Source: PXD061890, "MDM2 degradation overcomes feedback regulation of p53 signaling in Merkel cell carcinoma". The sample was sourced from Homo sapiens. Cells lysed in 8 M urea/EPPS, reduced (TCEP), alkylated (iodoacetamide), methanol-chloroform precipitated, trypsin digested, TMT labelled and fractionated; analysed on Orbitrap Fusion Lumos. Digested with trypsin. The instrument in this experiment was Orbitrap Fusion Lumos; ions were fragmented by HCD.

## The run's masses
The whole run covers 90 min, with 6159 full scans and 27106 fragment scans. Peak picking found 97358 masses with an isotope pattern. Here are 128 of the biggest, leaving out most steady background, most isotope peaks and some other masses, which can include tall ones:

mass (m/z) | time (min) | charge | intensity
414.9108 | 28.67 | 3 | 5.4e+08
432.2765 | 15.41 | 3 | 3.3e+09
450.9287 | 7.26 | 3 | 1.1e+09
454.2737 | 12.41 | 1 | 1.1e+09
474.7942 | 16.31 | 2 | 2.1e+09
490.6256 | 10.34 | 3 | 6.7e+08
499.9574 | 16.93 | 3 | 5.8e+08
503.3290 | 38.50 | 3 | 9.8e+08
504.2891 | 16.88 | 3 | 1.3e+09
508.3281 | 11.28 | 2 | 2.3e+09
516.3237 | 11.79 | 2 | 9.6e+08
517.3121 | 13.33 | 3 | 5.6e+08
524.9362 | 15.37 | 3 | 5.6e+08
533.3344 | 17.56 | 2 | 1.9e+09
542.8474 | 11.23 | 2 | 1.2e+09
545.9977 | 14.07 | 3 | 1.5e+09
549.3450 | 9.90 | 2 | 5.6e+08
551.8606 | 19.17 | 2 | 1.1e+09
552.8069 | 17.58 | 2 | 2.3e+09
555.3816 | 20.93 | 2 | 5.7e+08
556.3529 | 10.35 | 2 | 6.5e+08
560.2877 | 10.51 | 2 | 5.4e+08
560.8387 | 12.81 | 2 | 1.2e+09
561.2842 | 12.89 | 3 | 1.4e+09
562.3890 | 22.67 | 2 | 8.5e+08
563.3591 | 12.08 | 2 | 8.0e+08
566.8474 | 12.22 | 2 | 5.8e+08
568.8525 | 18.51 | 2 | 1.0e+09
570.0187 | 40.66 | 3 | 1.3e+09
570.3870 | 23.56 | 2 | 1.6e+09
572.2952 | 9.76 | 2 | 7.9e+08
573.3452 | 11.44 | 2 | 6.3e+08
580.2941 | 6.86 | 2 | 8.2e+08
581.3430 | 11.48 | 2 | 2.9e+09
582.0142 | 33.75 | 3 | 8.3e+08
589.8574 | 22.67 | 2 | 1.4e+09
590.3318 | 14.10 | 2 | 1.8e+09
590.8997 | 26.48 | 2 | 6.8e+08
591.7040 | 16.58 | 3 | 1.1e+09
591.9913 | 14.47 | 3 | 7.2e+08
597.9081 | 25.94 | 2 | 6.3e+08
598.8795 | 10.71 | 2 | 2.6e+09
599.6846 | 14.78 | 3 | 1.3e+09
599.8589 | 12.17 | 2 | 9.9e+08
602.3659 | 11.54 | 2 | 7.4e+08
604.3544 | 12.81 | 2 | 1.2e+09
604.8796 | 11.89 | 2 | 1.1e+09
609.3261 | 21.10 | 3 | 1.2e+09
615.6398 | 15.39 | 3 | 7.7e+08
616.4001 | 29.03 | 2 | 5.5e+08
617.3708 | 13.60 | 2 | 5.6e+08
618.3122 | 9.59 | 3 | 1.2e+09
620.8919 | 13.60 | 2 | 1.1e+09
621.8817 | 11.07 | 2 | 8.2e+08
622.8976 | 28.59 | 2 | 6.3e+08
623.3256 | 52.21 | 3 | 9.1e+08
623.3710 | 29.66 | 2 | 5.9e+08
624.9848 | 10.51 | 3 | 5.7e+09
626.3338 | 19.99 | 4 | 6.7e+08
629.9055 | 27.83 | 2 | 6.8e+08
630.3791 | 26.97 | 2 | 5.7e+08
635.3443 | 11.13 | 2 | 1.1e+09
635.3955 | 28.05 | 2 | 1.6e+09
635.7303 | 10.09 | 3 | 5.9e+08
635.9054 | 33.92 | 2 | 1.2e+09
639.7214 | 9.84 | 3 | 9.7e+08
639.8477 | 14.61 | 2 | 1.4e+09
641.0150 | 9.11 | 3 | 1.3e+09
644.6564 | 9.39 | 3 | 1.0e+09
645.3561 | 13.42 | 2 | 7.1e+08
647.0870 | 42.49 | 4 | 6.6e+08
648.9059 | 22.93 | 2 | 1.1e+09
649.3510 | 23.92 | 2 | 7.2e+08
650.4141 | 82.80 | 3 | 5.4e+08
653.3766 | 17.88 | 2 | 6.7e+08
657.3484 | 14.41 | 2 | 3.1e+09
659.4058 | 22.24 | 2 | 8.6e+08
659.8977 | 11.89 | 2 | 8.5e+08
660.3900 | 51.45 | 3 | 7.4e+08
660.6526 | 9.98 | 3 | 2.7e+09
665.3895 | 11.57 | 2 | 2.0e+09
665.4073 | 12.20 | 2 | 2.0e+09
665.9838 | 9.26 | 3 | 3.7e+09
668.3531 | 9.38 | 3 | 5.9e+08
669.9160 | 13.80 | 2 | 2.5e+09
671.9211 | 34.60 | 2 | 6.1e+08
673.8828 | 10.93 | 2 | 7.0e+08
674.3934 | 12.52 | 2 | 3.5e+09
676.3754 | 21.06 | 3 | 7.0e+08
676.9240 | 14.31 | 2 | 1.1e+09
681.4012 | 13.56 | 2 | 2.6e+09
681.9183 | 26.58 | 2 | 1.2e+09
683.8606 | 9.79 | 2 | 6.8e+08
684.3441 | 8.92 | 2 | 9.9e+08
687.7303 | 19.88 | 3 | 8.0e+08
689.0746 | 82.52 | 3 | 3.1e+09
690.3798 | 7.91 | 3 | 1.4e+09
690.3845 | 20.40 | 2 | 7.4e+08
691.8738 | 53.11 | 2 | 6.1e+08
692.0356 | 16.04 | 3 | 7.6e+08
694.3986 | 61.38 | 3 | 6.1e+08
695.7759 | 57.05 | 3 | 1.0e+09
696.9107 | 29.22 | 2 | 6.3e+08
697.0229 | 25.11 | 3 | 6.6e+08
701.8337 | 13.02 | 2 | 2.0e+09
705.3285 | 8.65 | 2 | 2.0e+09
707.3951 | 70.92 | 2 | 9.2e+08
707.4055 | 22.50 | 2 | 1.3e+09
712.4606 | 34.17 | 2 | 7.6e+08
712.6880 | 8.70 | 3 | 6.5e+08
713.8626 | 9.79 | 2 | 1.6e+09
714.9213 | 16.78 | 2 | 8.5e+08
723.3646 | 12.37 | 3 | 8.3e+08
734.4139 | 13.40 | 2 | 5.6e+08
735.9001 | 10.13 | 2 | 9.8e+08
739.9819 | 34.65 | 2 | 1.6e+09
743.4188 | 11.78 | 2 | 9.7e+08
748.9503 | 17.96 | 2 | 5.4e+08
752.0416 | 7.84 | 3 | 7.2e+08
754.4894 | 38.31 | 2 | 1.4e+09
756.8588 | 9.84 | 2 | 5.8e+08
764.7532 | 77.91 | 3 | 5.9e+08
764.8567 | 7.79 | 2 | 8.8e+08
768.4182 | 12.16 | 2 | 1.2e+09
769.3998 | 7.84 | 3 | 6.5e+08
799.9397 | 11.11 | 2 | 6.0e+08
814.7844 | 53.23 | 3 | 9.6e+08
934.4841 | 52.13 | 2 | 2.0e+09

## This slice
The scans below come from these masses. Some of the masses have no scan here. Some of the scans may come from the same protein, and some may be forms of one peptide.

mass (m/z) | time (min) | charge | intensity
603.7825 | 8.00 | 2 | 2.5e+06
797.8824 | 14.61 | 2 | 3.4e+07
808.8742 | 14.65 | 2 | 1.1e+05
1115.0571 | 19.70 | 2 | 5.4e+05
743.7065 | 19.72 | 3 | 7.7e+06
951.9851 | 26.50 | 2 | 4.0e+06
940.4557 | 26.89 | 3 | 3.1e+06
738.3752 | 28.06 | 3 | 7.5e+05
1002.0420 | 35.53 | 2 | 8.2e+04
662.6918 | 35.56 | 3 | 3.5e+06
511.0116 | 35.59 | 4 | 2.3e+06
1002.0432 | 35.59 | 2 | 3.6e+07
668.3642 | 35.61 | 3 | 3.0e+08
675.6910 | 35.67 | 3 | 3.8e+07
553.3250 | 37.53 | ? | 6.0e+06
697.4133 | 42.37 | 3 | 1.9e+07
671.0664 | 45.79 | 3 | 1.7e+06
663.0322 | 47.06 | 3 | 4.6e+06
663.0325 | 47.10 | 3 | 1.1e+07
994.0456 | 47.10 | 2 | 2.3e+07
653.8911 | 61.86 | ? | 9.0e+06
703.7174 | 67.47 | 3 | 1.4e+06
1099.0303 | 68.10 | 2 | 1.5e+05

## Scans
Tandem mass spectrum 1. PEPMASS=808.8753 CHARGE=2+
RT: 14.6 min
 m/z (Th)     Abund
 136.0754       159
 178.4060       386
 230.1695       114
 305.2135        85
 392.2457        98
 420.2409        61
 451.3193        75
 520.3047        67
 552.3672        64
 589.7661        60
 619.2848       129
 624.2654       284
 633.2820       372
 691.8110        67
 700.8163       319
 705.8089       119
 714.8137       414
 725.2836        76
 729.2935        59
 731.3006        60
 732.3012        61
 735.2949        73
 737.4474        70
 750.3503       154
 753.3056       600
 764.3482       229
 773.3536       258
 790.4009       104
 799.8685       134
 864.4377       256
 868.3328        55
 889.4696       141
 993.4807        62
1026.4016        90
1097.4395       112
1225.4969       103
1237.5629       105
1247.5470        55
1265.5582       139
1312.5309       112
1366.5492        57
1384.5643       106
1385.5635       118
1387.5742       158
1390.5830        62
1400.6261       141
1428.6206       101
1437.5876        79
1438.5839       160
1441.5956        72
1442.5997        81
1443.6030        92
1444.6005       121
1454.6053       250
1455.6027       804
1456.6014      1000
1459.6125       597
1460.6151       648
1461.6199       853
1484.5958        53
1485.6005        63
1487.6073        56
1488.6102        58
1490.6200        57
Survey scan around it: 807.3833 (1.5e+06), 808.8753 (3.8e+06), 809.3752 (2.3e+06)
Fragment assignments: -
Possible sequences: no reliable match

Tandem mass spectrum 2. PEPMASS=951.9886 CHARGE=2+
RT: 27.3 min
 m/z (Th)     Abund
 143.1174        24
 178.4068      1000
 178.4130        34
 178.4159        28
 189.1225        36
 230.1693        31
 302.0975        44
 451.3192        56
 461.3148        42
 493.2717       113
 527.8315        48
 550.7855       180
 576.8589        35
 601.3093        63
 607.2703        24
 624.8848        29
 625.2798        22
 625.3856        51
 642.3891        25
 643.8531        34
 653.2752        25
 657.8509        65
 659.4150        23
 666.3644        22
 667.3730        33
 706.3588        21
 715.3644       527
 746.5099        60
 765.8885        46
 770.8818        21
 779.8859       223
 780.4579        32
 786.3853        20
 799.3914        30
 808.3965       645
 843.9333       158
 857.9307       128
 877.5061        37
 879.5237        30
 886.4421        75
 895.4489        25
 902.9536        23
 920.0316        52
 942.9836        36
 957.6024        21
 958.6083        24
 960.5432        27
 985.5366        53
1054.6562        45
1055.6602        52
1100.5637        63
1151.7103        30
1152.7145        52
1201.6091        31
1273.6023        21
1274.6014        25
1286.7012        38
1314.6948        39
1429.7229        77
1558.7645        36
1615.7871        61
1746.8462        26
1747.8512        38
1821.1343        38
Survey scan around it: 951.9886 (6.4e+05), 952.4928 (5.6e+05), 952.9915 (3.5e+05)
Fragment assignments: 189.1225 is y2 | 461.3148 is b1 | 659.4150 is b3 | 985.5366 is b6 | 1100.5637 is b7 | 550.7855 is b7++ | 1201.6091 is b8 | 601.3093 is b8++ | 1314.6948 is b9 | 657.8509 is b9++ | 1429.7229 is b10 | 715.3644 is b10++ | 1558.7645 is b11 | 779.8859 is b11++ | 1615.7871 is b12 | 808.3965 is b12++ | 857.9307 is b13++ | 886.4421 is b14++ | 642.3891 is b3-NH3 | 706.3588 is b10-H2O++ | 770.8818 is b11-H2O++ | 799.3914 is b12-H2O++ | 1286.7012 is a9 | 942.9836 is precursor-H2O++ | 302.0975 is int(DEG)
Possible sequences:
  (tmtpro)-RPTPNDDTLDEGVGL (0.99)

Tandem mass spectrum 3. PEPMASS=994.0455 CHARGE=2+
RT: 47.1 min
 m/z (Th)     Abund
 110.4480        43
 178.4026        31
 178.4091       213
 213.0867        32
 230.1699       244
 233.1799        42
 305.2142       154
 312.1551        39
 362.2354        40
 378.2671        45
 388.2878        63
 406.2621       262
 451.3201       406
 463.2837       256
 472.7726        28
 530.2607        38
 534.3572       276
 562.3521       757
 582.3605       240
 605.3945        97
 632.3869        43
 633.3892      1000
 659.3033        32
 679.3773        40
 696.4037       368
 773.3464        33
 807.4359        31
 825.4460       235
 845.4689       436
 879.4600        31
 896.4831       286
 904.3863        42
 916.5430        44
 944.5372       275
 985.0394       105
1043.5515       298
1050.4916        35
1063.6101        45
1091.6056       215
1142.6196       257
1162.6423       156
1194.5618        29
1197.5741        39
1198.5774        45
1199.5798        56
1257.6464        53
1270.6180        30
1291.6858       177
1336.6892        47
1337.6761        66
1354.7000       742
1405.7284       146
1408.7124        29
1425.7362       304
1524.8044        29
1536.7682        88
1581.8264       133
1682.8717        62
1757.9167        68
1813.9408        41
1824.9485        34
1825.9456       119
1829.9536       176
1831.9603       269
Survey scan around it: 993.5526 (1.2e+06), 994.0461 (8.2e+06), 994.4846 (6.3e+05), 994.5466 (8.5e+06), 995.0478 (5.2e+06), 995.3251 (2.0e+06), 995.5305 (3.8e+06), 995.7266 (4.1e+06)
Fragment assignments: 451.3201 is y1 | 582.3605 is y2 | 696.4037 is y3 | 825.4460 is y4 | 896.4831 is y5 | 1043.5515 is y6 | 1142.6196 is y7 | 1257.6464 is y8 | 1354.7000 is y9 | 1425.7362 is y10 | 1524.8044 is y11 | 1581.8264 is y12 | 406.2621 is b1 | 463.2837 is b2 | 562.3521 is b3 | 633.3892 is b4 | 845.4689 is b6 | 944.5372 is b7 | 1091.6056 is b8 | 1162.6423 is b9 | 1291.6858 is b10 | 1405.7284 is b11 | 1536.7682 is b12 | 679.3773 is y3-NH3 | 807.4359 is y4-H2O | 879.4600 is y5-NH3 | 1336.6892 is y9-H2O | 1337.6761 is y9-NH3 | 1408.7124 is y10-NH3 | 378.2671 is a1 | 534.3572 is a3 | 605.3945 is a4 | 916.5430 is a7 | 1063.6101 is a8 | 985.0394 is precursor-H2O++ | 213.0867 is int(PD) | 312.1551 is int(PDV) | 530.2607 is int(PDVFA) | 659.3033 is int(PDVFAE) | 305.2142 is tag ion
Possible sequences:
  (tmtpro)-TGVAPDVFAENMK(tmtpro) (0.99)

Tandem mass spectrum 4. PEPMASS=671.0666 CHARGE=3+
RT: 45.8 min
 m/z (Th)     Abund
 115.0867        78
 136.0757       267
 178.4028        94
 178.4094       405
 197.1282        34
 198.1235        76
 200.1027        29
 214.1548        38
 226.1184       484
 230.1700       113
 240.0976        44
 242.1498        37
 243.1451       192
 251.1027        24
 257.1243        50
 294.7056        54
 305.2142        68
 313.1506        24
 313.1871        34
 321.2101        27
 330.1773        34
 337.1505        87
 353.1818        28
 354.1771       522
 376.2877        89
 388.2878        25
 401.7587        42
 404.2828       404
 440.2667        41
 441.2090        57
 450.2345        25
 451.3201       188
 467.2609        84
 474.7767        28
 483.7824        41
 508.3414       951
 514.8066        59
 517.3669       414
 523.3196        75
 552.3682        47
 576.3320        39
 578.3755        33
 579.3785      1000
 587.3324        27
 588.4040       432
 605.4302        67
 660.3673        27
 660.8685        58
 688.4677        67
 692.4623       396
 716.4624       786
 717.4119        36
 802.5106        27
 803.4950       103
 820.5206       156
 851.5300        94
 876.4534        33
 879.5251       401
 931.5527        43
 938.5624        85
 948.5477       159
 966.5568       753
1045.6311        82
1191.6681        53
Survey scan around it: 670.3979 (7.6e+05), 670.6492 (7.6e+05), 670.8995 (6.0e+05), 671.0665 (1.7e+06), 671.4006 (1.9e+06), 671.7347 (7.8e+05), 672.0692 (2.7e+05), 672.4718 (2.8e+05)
Fragment assignments: 451.3201 is y1 | 508.3414 is y2 | 579.3785 is y3 | 692.4623 is y4 | 820.5206 is y5 | 1045.6311 is y7 | 523.3196 is y7++ | 404.2828 is b1 | 517.3669 is b2 | 588.4040 is b3 | 716.4624 is b4 | 879.5251 is b5 | 966.5568 is b6 | 1191.6681 is b8 | 803.4950 is y5-NH3 | 931.5527 is y6-NH3 | 514.8066 is y7-NH3++ | 948.5477 is b6-H2O | 376.2877 is a1 | 688.4677 is a4 | 851.5300 is a5 | 938.5624 is a6 | 198.1235 is int(PQ-CO) | 200.1027 is int(AQ) | 214.1548 is int(QL-CO) | 226.1184 is int(PQ) | 242.1498 is int(QL) | 251.1027 is int(YS) | 257.1243 is int(QQ) | 313.1506 is int(SPQ) | 313.1871 is int(LAQ) | 354.1771 is int(PQQ) | 441.2090 is int(SPQQ) | 467.2609 is int(PQQL) | 136.0757 is imm. Y | 305.2142 is tag ion
Possible sequences:
  (tmtpro)-VLAQYSPQQLAGK(tmtpro) (0.99)

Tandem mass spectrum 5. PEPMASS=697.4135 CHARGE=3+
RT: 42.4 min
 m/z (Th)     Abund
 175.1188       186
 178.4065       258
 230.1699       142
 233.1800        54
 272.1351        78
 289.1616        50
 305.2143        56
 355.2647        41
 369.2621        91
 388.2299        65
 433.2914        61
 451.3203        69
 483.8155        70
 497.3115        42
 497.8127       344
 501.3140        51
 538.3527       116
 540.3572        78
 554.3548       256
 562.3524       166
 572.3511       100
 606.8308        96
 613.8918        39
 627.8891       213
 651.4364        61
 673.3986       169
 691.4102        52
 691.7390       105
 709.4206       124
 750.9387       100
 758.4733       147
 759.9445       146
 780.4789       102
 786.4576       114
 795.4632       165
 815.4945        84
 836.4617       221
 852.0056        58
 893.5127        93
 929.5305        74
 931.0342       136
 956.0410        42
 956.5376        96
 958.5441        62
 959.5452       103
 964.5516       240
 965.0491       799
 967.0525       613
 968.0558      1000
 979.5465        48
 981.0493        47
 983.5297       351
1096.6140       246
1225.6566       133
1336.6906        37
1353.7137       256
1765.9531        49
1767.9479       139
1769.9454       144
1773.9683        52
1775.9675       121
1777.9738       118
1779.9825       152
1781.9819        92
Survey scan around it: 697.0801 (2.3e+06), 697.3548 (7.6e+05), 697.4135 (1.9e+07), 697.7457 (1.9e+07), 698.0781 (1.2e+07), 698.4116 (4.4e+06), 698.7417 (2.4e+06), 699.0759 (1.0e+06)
Fragment assignments: 175.1188 is y1 | 289.1616 is y2 | 388.2299 is y3 | 501.3140 is y4 | 572.3511 is y5 | 673.3986 is y6 | 836.4617 is y7 | 983.5297 is y8 | 1096.6140 is y9 | 1225.6566 is y10 | 1353.7137 is y11 | 369.2621 is b1++ | 433.2914 is b2++ | 497.8127 is b3++ | 554.3548 is b4++ | 627.8891 is b5++ | 709.4206 is b6++ | 759.9445 is b7++ | 795.4632 is b8++ | 852.0056 is b9++ | 272.1351 is y2-NH3 | 1336.6906 is y11-NH3 | 750.9387 is b7-H2O++ | 786.4576 is b8-H2O++ | 691.4102 is precursor-H2O+++ | 691.7390 is precursor-NH3+++ | 305.2143 is tag ion
Possible sequences:
  (tmtpro)-K(tmtpro)QEIFYTAIVNR (0.99)

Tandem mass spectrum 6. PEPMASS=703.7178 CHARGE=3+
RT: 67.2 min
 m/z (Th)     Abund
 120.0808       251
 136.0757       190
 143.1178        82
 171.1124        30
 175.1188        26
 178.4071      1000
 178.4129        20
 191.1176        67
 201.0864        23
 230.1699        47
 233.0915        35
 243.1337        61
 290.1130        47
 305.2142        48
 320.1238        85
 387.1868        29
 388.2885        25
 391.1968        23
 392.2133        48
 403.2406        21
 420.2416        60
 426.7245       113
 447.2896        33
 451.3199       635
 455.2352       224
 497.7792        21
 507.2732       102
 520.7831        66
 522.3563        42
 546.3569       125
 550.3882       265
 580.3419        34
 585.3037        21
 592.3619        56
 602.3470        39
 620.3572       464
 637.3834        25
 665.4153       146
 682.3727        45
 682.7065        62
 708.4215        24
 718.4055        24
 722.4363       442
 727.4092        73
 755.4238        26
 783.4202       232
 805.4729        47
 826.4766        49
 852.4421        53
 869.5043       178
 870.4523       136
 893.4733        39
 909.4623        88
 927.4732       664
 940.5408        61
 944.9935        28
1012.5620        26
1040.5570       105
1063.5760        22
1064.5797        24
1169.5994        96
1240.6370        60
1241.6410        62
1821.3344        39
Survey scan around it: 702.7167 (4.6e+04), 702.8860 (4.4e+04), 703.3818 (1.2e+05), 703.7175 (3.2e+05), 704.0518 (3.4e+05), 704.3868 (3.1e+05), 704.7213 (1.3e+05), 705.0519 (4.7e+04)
Fragment assignments: 451.3199 is y1 | 550.3882 is y2 | 665.4153 is y3 | 722.4363 is y4 | 869.5043 is y5 | 940.5408 is y6 | 420.2416 is b1 | 507.2732 is b2 | 620.3572 is b3 | 783.4202 is b4 | 870.4523 is b5 | 927.4732 is b6 | 1040.5570 is b7 | 1169.5994 is b8 | 1240.6370 is b9 | 602.3470 is b3-H2O | 852.4421 is b5-H2O | 909.4623 is b6-H2O | 592.3619 is a3 | 755.4238 is a4 | 1012.5620 is a7 | 143.1178 is int(GL-CO) | 171.1124 is int(GL) | 201.0864 is int(EA) | 243.1337 is int(LE) | 320.1238 is int(FGD) | 387.1868 is int(SGLE) | 120.0808 is imm. F | 136.0757 is imm. Y | 305.2142 is tag ion | 1241.6410 is b9 iso1
Possible sequences:
  (tmtpro)-N(deam)SIYSGLEAFGDVK(tmtpro) (0.99)

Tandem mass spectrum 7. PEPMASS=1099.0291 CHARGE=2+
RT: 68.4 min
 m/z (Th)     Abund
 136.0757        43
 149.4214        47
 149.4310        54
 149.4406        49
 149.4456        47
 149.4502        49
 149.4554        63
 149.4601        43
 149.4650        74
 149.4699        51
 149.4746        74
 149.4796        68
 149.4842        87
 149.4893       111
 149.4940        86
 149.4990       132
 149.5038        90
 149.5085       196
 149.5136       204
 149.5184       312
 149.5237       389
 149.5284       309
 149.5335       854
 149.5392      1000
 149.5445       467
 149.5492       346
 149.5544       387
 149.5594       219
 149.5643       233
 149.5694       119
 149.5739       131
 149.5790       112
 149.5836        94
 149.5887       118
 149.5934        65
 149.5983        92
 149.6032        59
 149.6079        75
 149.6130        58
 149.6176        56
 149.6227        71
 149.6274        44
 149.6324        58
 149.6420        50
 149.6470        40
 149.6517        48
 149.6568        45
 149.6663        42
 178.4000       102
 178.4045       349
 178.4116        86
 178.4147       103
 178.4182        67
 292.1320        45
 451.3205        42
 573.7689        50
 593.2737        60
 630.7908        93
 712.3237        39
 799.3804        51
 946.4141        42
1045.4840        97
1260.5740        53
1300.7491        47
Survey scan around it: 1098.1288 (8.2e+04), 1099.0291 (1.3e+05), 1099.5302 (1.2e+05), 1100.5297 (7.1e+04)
Fragment assignments: 292.1320 is y2 | 799.3804 is b4 | 946.4141 is b5 | 1045.4840 is b6 | 1260.5740 is b9 | 136.0757 is imm. Y
Possible sequences:
  (tmtpro)-YESDM(ox)VTGGYAALINLC(cam) (0.75)
  something unlisted (0.25)

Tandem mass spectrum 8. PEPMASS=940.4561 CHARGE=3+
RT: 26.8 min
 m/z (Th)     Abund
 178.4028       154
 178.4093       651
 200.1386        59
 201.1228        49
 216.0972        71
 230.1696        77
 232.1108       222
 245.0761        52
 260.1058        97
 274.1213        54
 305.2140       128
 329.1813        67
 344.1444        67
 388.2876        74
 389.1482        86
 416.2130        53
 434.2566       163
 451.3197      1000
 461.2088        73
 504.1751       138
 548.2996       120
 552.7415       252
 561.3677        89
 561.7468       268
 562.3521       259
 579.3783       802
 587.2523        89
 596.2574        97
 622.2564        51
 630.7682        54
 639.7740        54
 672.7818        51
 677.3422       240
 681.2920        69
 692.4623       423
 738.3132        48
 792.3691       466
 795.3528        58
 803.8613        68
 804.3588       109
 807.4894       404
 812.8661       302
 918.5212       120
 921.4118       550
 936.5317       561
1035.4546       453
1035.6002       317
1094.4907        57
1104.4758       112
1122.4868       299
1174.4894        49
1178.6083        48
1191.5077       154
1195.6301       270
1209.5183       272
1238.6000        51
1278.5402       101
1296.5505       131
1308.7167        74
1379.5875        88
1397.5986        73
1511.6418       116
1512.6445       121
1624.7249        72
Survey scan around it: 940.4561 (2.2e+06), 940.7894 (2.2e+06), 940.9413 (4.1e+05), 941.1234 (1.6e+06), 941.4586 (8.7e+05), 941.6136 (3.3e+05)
Fragment assignments: 451.3197 is y1 | 579.3783 is y2 | 692.4623 is y3 | 807.4894 is y4 | 936.5317 is y5 | 1035.6002 is y6 | 1195.6301 is y7 | 1308.7167 is y8 | 434.2566 is b1 | 548.2996 is b2 | 677.3422 is b3 | 792.3691 is b4 | 921.4118 is b5 | 1035.4546 is b6 | 1122.4868 is b7 | 1209.5183 is b8 | 1296.5505 is b9 | 1397.5986 is b10 | 1511.6418 is b11 | 1624.7249 is b12 | 561.3677 is y2-H2O | 562.3521 is y2-NH3 | 918.5212 is y5-H2O | 1178.6083 is y7-NH3 | 1104.4758 is b7-H2O | 1191.5077 is b8-H2O | 1278.5402 is b9-H2O | 1379.5875 is b10-H2O | 1094.4907 is a7 | 216.0972 is int(TN) | 232.1108 is int(C(cam)V-CO) | 245.0761 is int(ED) | 260.1058 is int(C(cam)V) | 274.1213 is int(LC(cam)) | 329.1813 is int(TNL) | 344.1444 is int(VED) | 389.1482 is int(C(cam)VE) | 416.2130 is int(STNL) | 504.1751 is int(C(cam)VED) | 305.2140 is tag ion | 1512.6445 is b11 iso1
Possible sequences:
  (tmtpro)-ENEDENSSSTNLC(cam)VEDLQK(tmtpro) (0.99)

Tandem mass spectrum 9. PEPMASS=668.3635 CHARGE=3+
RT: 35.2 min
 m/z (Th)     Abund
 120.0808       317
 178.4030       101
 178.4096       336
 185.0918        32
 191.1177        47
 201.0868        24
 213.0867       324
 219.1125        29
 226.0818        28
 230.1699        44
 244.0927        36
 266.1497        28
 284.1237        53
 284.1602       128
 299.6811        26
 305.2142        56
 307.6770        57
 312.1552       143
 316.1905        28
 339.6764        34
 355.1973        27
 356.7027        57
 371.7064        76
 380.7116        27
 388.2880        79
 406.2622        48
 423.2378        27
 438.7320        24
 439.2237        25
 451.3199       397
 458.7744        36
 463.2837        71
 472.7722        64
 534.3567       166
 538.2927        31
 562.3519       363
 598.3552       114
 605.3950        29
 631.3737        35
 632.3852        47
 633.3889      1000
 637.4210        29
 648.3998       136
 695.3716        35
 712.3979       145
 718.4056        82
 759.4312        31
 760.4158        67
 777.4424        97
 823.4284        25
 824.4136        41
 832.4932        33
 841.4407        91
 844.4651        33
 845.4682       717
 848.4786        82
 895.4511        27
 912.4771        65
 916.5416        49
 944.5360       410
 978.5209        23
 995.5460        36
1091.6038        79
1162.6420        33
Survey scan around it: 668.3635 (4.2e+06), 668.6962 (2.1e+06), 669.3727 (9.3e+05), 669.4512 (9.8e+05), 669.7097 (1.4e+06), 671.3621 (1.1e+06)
Relative to scan 3, the neutral mass is about 15.99 Da heavier. Shared peaks include that scan's b2, b3, b4, b6, b7, b8, b9 and y1. Shifted by that mass: scan 3's y2 to 598.3552, y3 to 712.3979, y4 to 841.4407, y5 to 912.4771.
Fragment assignments: 451.3199 is y1 | 598.3552 is y2 | 299.6811 is y2++ | 712.3979 is y3 | 356.7027 is y3++ | 841.4407 is y4 | 912.4771 is y5 | 406.2622 is b1 | 463.2837 is b2 | 562.3519 is b3 | 633.3889 is b4 | 845.4682 is b6 | 944.5360 is b7 | 1091.6038 is b8 | 1162.6420 is b9 | 648.3998 is y3-CH4SO | 695.3716 is y3-NH3 | 777.4424 is y4-CH4SO | 823.4284 is y4-H2O | 824.4136 is y4-NH3 | 848.4786 is y5-CH4SO | 895.4511 is y5-NH3 | 995.5460 is y6-CH4SO | 534.3567 is a3 | 605.3950 is a4 | 916.5416 is a7 | 185.0918 is int(PD-CO) | 191.1177 is int(FA-CO) | 201.0868 is int(AE) | 213.0867 is int(PD) | 219.1125 is int(FA) | 226.0818 is int(EN-H2O) | 244.0927 is int(EN) | 284.1237 is int(APD) | 312.1552 is int(PDV) | 120.0808 is imm. F | 305.2142 is tag ion
Possible sequences:
  (tmtpro)-TGVAPDVFAENM(ox)K(tmtpro) (0.99)

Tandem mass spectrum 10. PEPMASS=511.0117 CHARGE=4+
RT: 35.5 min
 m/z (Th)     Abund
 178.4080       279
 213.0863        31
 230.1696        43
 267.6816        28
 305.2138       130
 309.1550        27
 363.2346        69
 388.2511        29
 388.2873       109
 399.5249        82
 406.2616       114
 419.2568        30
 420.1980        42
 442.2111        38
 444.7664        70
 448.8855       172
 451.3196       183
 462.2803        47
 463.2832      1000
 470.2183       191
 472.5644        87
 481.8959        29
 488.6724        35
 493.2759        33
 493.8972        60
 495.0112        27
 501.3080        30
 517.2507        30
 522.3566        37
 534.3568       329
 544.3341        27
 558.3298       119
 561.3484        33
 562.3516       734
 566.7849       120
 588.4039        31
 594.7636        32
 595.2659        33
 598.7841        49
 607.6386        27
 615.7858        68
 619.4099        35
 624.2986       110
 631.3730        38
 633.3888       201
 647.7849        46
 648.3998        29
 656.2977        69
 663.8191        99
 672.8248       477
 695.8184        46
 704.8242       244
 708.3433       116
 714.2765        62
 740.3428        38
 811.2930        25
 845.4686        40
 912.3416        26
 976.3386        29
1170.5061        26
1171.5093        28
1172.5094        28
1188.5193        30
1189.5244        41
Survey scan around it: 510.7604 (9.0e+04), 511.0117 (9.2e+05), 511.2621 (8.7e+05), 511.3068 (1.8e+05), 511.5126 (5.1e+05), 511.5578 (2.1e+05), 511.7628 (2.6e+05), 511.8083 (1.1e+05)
Fragment assignments: -
Possible sequences: none found

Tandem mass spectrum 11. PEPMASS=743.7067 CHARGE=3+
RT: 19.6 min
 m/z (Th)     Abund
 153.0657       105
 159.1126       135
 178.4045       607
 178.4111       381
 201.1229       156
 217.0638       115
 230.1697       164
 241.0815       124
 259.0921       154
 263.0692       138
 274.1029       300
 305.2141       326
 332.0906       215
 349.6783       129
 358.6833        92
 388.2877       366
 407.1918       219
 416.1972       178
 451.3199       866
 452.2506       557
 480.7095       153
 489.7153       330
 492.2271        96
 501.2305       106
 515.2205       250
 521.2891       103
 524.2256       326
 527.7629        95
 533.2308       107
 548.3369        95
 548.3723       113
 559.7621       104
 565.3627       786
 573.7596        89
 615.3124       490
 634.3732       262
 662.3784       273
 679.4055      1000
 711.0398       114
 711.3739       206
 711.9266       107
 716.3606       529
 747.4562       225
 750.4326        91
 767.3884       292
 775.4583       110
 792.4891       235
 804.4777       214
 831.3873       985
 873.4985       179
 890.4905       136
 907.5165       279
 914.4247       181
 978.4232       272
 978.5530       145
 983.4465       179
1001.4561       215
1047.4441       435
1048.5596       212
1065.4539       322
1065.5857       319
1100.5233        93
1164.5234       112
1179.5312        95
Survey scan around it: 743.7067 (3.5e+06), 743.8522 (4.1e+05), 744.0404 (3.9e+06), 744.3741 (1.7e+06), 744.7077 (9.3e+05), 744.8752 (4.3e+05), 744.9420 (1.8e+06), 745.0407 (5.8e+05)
Fragment assignments: 451.3199 is y1 | 565.3627 is y2 | 679.4055 is y3 | 792.4891 is y4 | 907.5165 is y5 | 978.5530 is y6 | 1065.5857 is y7 | 452.2506 is b1 | 615.3124 is b2 | 716.3606 is b3 | 831.3873 is b4 | 978.4232 is b5 | 1065.4539 is b6 | 1164.5234 is b7 | 548.3369 is y2-NH3 | 662.3784 is y3-NH3 | 775.4583 is y4-NH3 | 890.4905 is y5-NH3 | 1048.5596 is y7-NH3 | 767.3884 is b4-CH4SO | 914.4247 is b5-CH4SO | 1001.4561 is b6-CH4SO | 1047.4441 is b6-H2O | 1100.5233 is b7-CH4SO | 263.0692 is int(DM(ox)) | 274.1029 is int(SAD) | 305.2141 is tag ion
Possible sequences:
  (tmtpro)-M(ox)YTDM(ox)SVSADLNNK(tmtpro) (0.99)

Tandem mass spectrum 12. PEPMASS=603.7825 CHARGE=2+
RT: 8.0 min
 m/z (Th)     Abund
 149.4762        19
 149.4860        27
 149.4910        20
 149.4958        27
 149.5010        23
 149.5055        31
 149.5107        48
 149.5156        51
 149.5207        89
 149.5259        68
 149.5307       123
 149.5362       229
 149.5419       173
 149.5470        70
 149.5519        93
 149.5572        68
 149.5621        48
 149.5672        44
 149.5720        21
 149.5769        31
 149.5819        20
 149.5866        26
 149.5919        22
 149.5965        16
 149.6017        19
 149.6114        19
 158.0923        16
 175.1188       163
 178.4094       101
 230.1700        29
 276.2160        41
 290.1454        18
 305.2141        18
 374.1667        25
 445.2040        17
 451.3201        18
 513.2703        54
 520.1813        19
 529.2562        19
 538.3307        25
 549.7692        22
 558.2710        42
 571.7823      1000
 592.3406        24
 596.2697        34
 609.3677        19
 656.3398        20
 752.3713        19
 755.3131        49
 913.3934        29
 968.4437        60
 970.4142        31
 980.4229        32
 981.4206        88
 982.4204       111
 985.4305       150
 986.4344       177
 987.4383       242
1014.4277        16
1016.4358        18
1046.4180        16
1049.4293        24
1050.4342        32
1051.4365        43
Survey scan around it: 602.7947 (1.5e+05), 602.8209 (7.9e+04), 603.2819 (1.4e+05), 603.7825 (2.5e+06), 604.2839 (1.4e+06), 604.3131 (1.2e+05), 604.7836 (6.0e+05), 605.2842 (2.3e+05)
Fragment assignments: 175.1188 is y1 | 290.1454 is y2 | 755.3131 is y6 | 656.3398 is b3 | 158.0923 is y1-NH3 | 374.1667 is y3-NH3 | 592.3406 is b3-CH4SO | 752.3713 is b4-CH4SO | 968.4437 is b6-CH4SO | 1014.4277 is b6-H2O | 571.7823 is precursor-CH4SO++ | 305.2141 is tag ion
Possible sequences:
  (tmtpro)-M(ox)GFC(cam)TDR (0.90)

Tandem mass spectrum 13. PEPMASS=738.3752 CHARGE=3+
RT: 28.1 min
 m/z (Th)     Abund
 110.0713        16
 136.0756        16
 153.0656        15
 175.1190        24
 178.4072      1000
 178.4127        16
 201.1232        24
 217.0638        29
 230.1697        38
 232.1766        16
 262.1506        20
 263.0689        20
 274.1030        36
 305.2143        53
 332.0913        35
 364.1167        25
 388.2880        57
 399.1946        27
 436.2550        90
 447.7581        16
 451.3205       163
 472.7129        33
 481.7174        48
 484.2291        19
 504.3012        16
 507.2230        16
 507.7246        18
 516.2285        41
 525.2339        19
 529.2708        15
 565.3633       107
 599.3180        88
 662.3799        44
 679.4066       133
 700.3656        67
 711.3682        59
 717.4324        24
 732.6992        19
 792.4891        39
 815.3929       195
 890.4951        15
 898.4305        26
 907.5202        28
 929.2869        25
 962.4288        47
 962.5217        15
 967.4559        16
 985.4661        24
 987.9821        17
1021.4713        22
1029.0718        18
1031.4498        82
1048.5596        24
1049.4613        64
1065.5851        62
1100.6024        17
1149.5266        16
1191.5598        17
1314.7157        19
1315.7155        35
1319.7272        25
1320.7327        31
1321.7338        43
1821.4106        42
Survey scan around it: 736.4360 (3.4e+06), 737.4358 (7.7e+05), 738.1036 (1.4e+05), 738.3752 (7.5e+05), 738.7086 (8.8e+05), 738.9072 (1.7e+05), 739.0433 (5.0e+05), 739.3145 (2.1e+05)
Compared with scan 11, this peptide measures about 15.99 Da lighter. The peaks in common include that scan's y1, y2, y3, y4, y5 and y7. Moved by the same mass: scan 11's b1 to 436.2550, b2 to 599.3180, b3 to 700.3656, b4 to 815.3929, b5 to 962.4288.
Fragment assignments: 451.3205 is y1 | 565.3633 is y2 | 679.4066 is y3 | 792.4891 is y4 | 907.5202 is y5 | 1065.5851 is y7 | 436.2550 is b1 | 599.3180 is b2 | 700.3656 is b3 | 815.3929 is b4 | 962.4288 is b5 | 1049.4613 is b6 | 662.3799 is y3-NH3 | 890.4951 is y5-NH3 | 1048.5596 is y7-NH3 | 898.4305 is b5-CH4SO | 985.4661 is b6-CH4SO | 1031.4498 is b6-H2O | 1021.4713 is a6 | 732.6992 is precursor-NH3+++ | 274.1030 is int(SAD) | 364.1167 is int(TDM(ox)) | 136.0756 is imm. Y | 305.2143 is tag ion
Possible sequences:
  (tmtpro)-MYTDM(ox)SVSADLNNK(tmtpro) (0.99)

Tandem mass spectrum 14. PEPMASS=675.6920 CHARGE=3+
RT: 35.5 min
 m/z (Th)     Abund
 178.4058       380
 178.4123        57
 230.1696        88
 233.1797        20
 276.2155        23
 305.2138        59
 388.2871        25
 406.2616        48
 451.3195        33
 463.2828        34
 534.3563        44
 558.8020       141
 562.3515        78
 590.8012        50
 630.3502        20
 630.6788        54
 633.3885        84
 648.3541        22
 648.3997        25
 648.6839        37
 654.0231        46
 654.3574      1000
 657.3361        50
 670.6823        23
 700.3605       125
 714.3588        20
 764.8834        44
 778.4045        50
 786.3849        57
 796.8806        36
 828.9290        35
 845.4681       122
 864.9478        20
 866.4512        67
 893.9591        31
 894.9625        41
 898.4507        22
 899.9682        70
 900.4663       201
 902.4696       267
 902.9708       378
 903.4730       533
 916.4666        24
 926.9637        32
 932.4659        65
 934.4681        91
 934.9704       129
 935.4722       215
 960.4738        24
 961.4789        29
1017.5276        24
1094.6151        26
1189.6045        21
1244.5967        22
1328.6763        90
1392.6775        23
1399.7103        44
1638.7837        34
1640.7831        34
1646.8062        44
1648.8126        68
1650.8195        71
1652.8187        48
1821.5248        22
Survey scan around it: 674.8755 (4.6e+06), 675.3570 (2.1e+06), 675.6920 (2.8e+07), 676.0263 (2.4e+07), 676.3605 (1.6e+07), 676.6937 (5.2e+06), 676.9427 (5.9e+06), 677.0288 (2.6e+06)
Fragment assignments: 451.3195 is y1 | 934.4681 is y5 | 590.8012 is y7++ | 1392.6775 is y9 | 406.2616 is b1 | 463.2828 is b2 | 562.3515 is b3 | 633.3885 is b4 | 845.4681 is b6 | 648.3997 is y3-CH4SO | 1017.5276 is y6-CH4SO | 558.8020 is y7-CH4SO++ | 1328.6763 is y9-CH4SO | 1399.7103 is y10-CH4SO | 534.3563 is a3 | 654.3574 is precursor-CH4SO+++ | 305.2138 is tag ion
Possible sequences:
  (tmtpro)-TGVAPDVFAENM(ox)K(tmtpro) plus a sodium ion in place of a proton (+21.982 Da), site not determined (0.40)
  something unlisted (0.60)

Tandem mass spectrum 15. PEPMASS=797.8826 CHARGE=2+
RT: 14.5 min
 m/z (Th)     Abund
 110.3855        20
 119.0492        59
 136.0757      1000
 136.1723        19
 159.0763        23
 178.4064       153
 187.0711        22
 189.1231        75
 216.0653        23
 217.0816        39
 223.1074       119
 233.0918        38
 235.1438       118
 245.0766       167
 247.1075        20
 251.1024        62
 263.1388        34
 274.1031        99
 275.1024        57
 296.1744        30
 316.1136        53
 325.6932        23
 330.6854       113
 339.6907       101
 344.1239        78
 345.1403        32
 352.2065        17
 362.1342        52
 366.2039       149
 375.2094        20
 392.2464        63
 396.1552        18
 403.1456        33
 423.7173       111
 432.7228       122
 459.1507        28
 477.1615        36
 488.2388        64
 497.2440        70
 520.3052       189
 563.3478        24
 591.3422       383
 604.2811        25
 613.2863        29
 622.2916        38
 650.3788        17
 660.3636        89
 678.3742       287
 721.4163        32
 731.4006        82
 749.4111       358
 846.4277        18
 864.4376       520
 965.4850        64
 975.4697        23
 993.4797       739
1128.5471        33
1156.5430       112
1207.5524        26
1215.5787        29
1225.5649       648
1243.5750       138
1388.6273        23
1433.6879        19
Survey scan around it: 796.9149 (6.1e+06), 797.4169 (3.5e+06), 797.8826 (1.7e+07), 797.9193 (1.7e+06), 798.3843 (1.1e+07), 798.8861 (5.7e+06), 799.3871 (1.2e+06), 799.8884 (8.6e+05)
Fragment assignments: 189.1231 is y2 | 392.2464 is b1 | 520.3052 is b2 | 591.3422 is b3 | 678.3742 is b4 | 749.4111 is b5 | 864.4376 is b6 | 993.4797 is b7 | 1156.5430 is b8 | 1243.5750 is b9 | 660.3636 is b4-H2O | 731.4006 is b5-H2O | 846.4277 is b6-H2O | 975.4697 is b7-H2O | 1225.5649 is b9-H2O | 1388.6273 is b10-H2O | 563.3478 is a3 | 650.3788 is a4 | 721.4163 is a5 | 965.4850 is a7 | 1128.5471 is a8 | 1215.5787 is a9 | 159.0763 is int(AS) | 187.0711 is int(AD) | 217.0816 is int(DE-CO) | 223.1074 is int(YS-CO) | 233.0918 is int(YS-H2O) | 235.1438 is int(YV-CO) | 245.0766 is int(DE) | 251.1024 is int(YS) | 263.1388 is int(YV) | 274.1031 is int(SAD) | 316.1136 is int(ADE) | 345.1403 is int(ASAD) | 403.1456 is int(SADE) | 136.0757 is imm. Y
Possible sequences:
  (tmtpro)-SQASADEYSYVA (0.99)

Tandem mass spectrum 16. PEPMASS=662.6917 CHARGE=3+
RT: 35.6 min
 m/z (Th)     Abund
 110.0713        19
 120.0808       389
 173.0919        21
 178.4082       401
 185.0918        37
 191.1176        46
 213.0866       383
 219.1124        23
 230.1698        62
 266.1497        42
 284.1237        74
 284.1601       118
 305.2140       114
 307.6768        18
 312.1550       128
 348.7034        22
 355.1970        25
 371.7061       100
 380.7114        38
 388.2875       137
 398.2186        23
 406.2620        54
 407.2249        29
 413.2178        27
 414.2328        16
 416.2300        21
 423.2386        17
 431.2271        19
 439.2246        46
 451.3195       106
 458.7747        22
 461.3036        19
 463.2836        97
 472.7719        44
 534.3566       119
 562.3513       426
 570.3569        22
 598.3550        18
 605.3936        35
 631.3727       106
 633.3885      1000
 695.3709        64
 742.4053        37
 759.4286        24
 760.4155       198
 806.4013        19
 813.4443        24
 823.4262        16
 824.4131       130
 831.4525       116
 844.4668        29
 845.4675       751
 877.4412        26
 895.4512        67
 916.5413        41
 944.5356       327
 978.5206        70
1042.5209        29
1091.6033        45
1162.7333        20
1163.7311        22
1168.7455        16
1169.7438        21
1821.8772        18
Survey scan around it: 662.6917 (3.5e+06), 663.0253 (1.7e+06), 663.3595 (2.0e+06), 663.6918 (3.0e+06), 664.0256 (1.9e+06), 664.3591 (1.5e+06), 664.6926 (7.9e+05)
Against scan 9, this peptide measures about 17.02 Da lighter. Shared peaks include scan 9's b2, b3, b4, b6, b7, b8, y1 and y2. Moved by the same mass: that scan's y3 to 695.3709, y4 to 824.4131, y5 to 895.4512.
Fragment assignments: 451.3195 is y1 | 598.3550 is y2 | 695.3709 is y3 | 824.4131 is y4 | 895.4512 is y5 | 1042.5209 is y6 | 406.2620 is b1 | 463.2836 is b2 | 562.3513 is b3 | 633.3885 is b4 | 845.4675 is b6 | 944.5356 is b7 | 1091.6033 is b8 | 631.3727 is y3-CH4SO | 760.4155 is y4-CH4SO | 806.4013 is y4-H2O | 831.4525 is y5-CH4SO | 877.4412 is y5-H2O | 439.2246 is y5-H2O++ | 978.5206 is y6-CH4SO | 534.3566 is a3 | 605.3936 is a4 | 916.5413 is a7 | 185.0918 is int(PD-CO) | 191.1176 is int(FA-CO) | 213.0866 is int(PD) | 219.1124 is int(FA) | 284.1237 is int(APD) | 312.1550 is int(PDV) | 120.0808 is imm. F | 305.2140 is tag ion
Possible sequences:
  (tmtpro)-TGVAPDVFAEN(-nh3)M(ox)K(tmtpro) (0.75)
  something unlisted (0.25)

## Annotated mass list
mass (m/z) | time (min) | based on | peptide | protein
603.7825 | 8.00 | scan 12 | (tmtpro)-M(ox)GFC(cam)TDR | HMGCS1
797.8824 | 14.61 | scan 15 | (tmtpro)-SQASADEYSYVA | CUL2
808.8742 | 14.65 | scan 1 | not assigned | -
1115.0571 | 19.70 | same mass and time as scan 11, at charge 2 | (tmtpro)-M(ox)YTDM(ox)SVSADLNNK(tmtpro) | CUL2
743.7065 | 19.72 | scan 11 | (tmtpro)-M(ox)YTDM(ox)SVSADLNNK(tmtpro) | CUL2
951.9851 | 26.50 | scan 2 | (tmtpro)-RPTPNDDTLDEGVGL | HMGCS1
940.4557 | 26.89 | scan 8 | (tmtpro)-ENEDENSSSTNLC(cam)VEDLQK(tmtpro) | HELLS
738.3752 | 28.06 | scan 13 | (tmtpro)-MYTDM(ox)SVSADLNNK(tmtpro) | CUL2
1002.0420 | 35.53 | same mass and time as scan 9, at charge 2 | (tmtpro)-TGVAPDVFAENM(ox)K(tmtpro) | HMGCS1
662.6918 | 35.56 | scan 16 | (tmtpro)-TGVAPDVFAEN(-nh3)M(ox)K(tmtpro) (uncertain) | HMGCS1, if the peptide is right
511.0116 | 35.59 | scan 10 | not assigned | -
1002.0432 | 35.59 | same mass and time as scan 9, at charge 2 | (tmtpro)-TGVAPDVFAENM(ox)K(tmtpro) | HMGCS1
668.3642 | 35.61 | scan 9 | (tmtpro)-TGVAPDVFAENM(ox)K(tmtpro) | HMGCS1
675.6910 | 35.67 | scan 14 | (tmtpro)-TGVAPDVFAENM(ox)K(tmtpro) with a sodium ion in place of a proton (+21.982 Da) (unlocalised) (only a guess) | HMGCS1, if the peptide is right
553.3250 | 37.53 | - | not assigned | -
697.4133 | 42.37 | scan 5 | (tmtpro)-K(tmtpro)QEIFYTAIVNR | HELLS
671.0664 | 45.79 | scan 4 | (tmtpro)-VLAQYSPQQLAGK(tmtpro) | HMGCS1
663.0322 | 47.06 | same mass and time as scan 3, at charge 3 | (tmtpro)-TGVAPDVFAENMK(tmtpro) | HMGCS1
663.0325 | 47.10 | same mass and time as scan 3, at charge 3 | (tmtpro)-TGVAPDVFAENMK(tmtpro) | HMGCS1
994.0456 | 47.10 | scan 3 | (tmtpro)-TGVAPDVFAENMK(tmtpro) | HMGCS1
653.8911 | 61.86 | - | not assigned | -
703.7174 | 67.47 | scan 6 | (tmtpro)-N(deam)SIYSGLEAFGDVK(tmtpro) | HMGCS1
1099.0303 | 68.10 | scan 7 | (tmtpro)-YESDM(ox)VTGGYAALINLC(cam) (uncertain) | LRPPRC, if the peptide is right

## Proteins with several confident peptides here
- Scans 2, 3, 4, 6, 9 and 12: 5 peptides of Hydroxymethylglutaryl-CoA synthase, cytoplasmic (HMGCS1, Q01581). These scans cover residues 56-62, 292-305, 356-368, 416-428 and 469-483 of its 520 residues. Scans 14 and 16 may belong here too.
- Scans 5 and 8: 2 peptides of Lymphoid-specific helicase (HELLS, Q9NRZ9). These scans cover residues 157-175 and 475-486 of its 838 residues.
- Scans 11, 13 and 15: 2 peptides of Cullin-2 (CUL2, Q13617). These scans cover residues 476-489 and 734-745 of its 745 residues.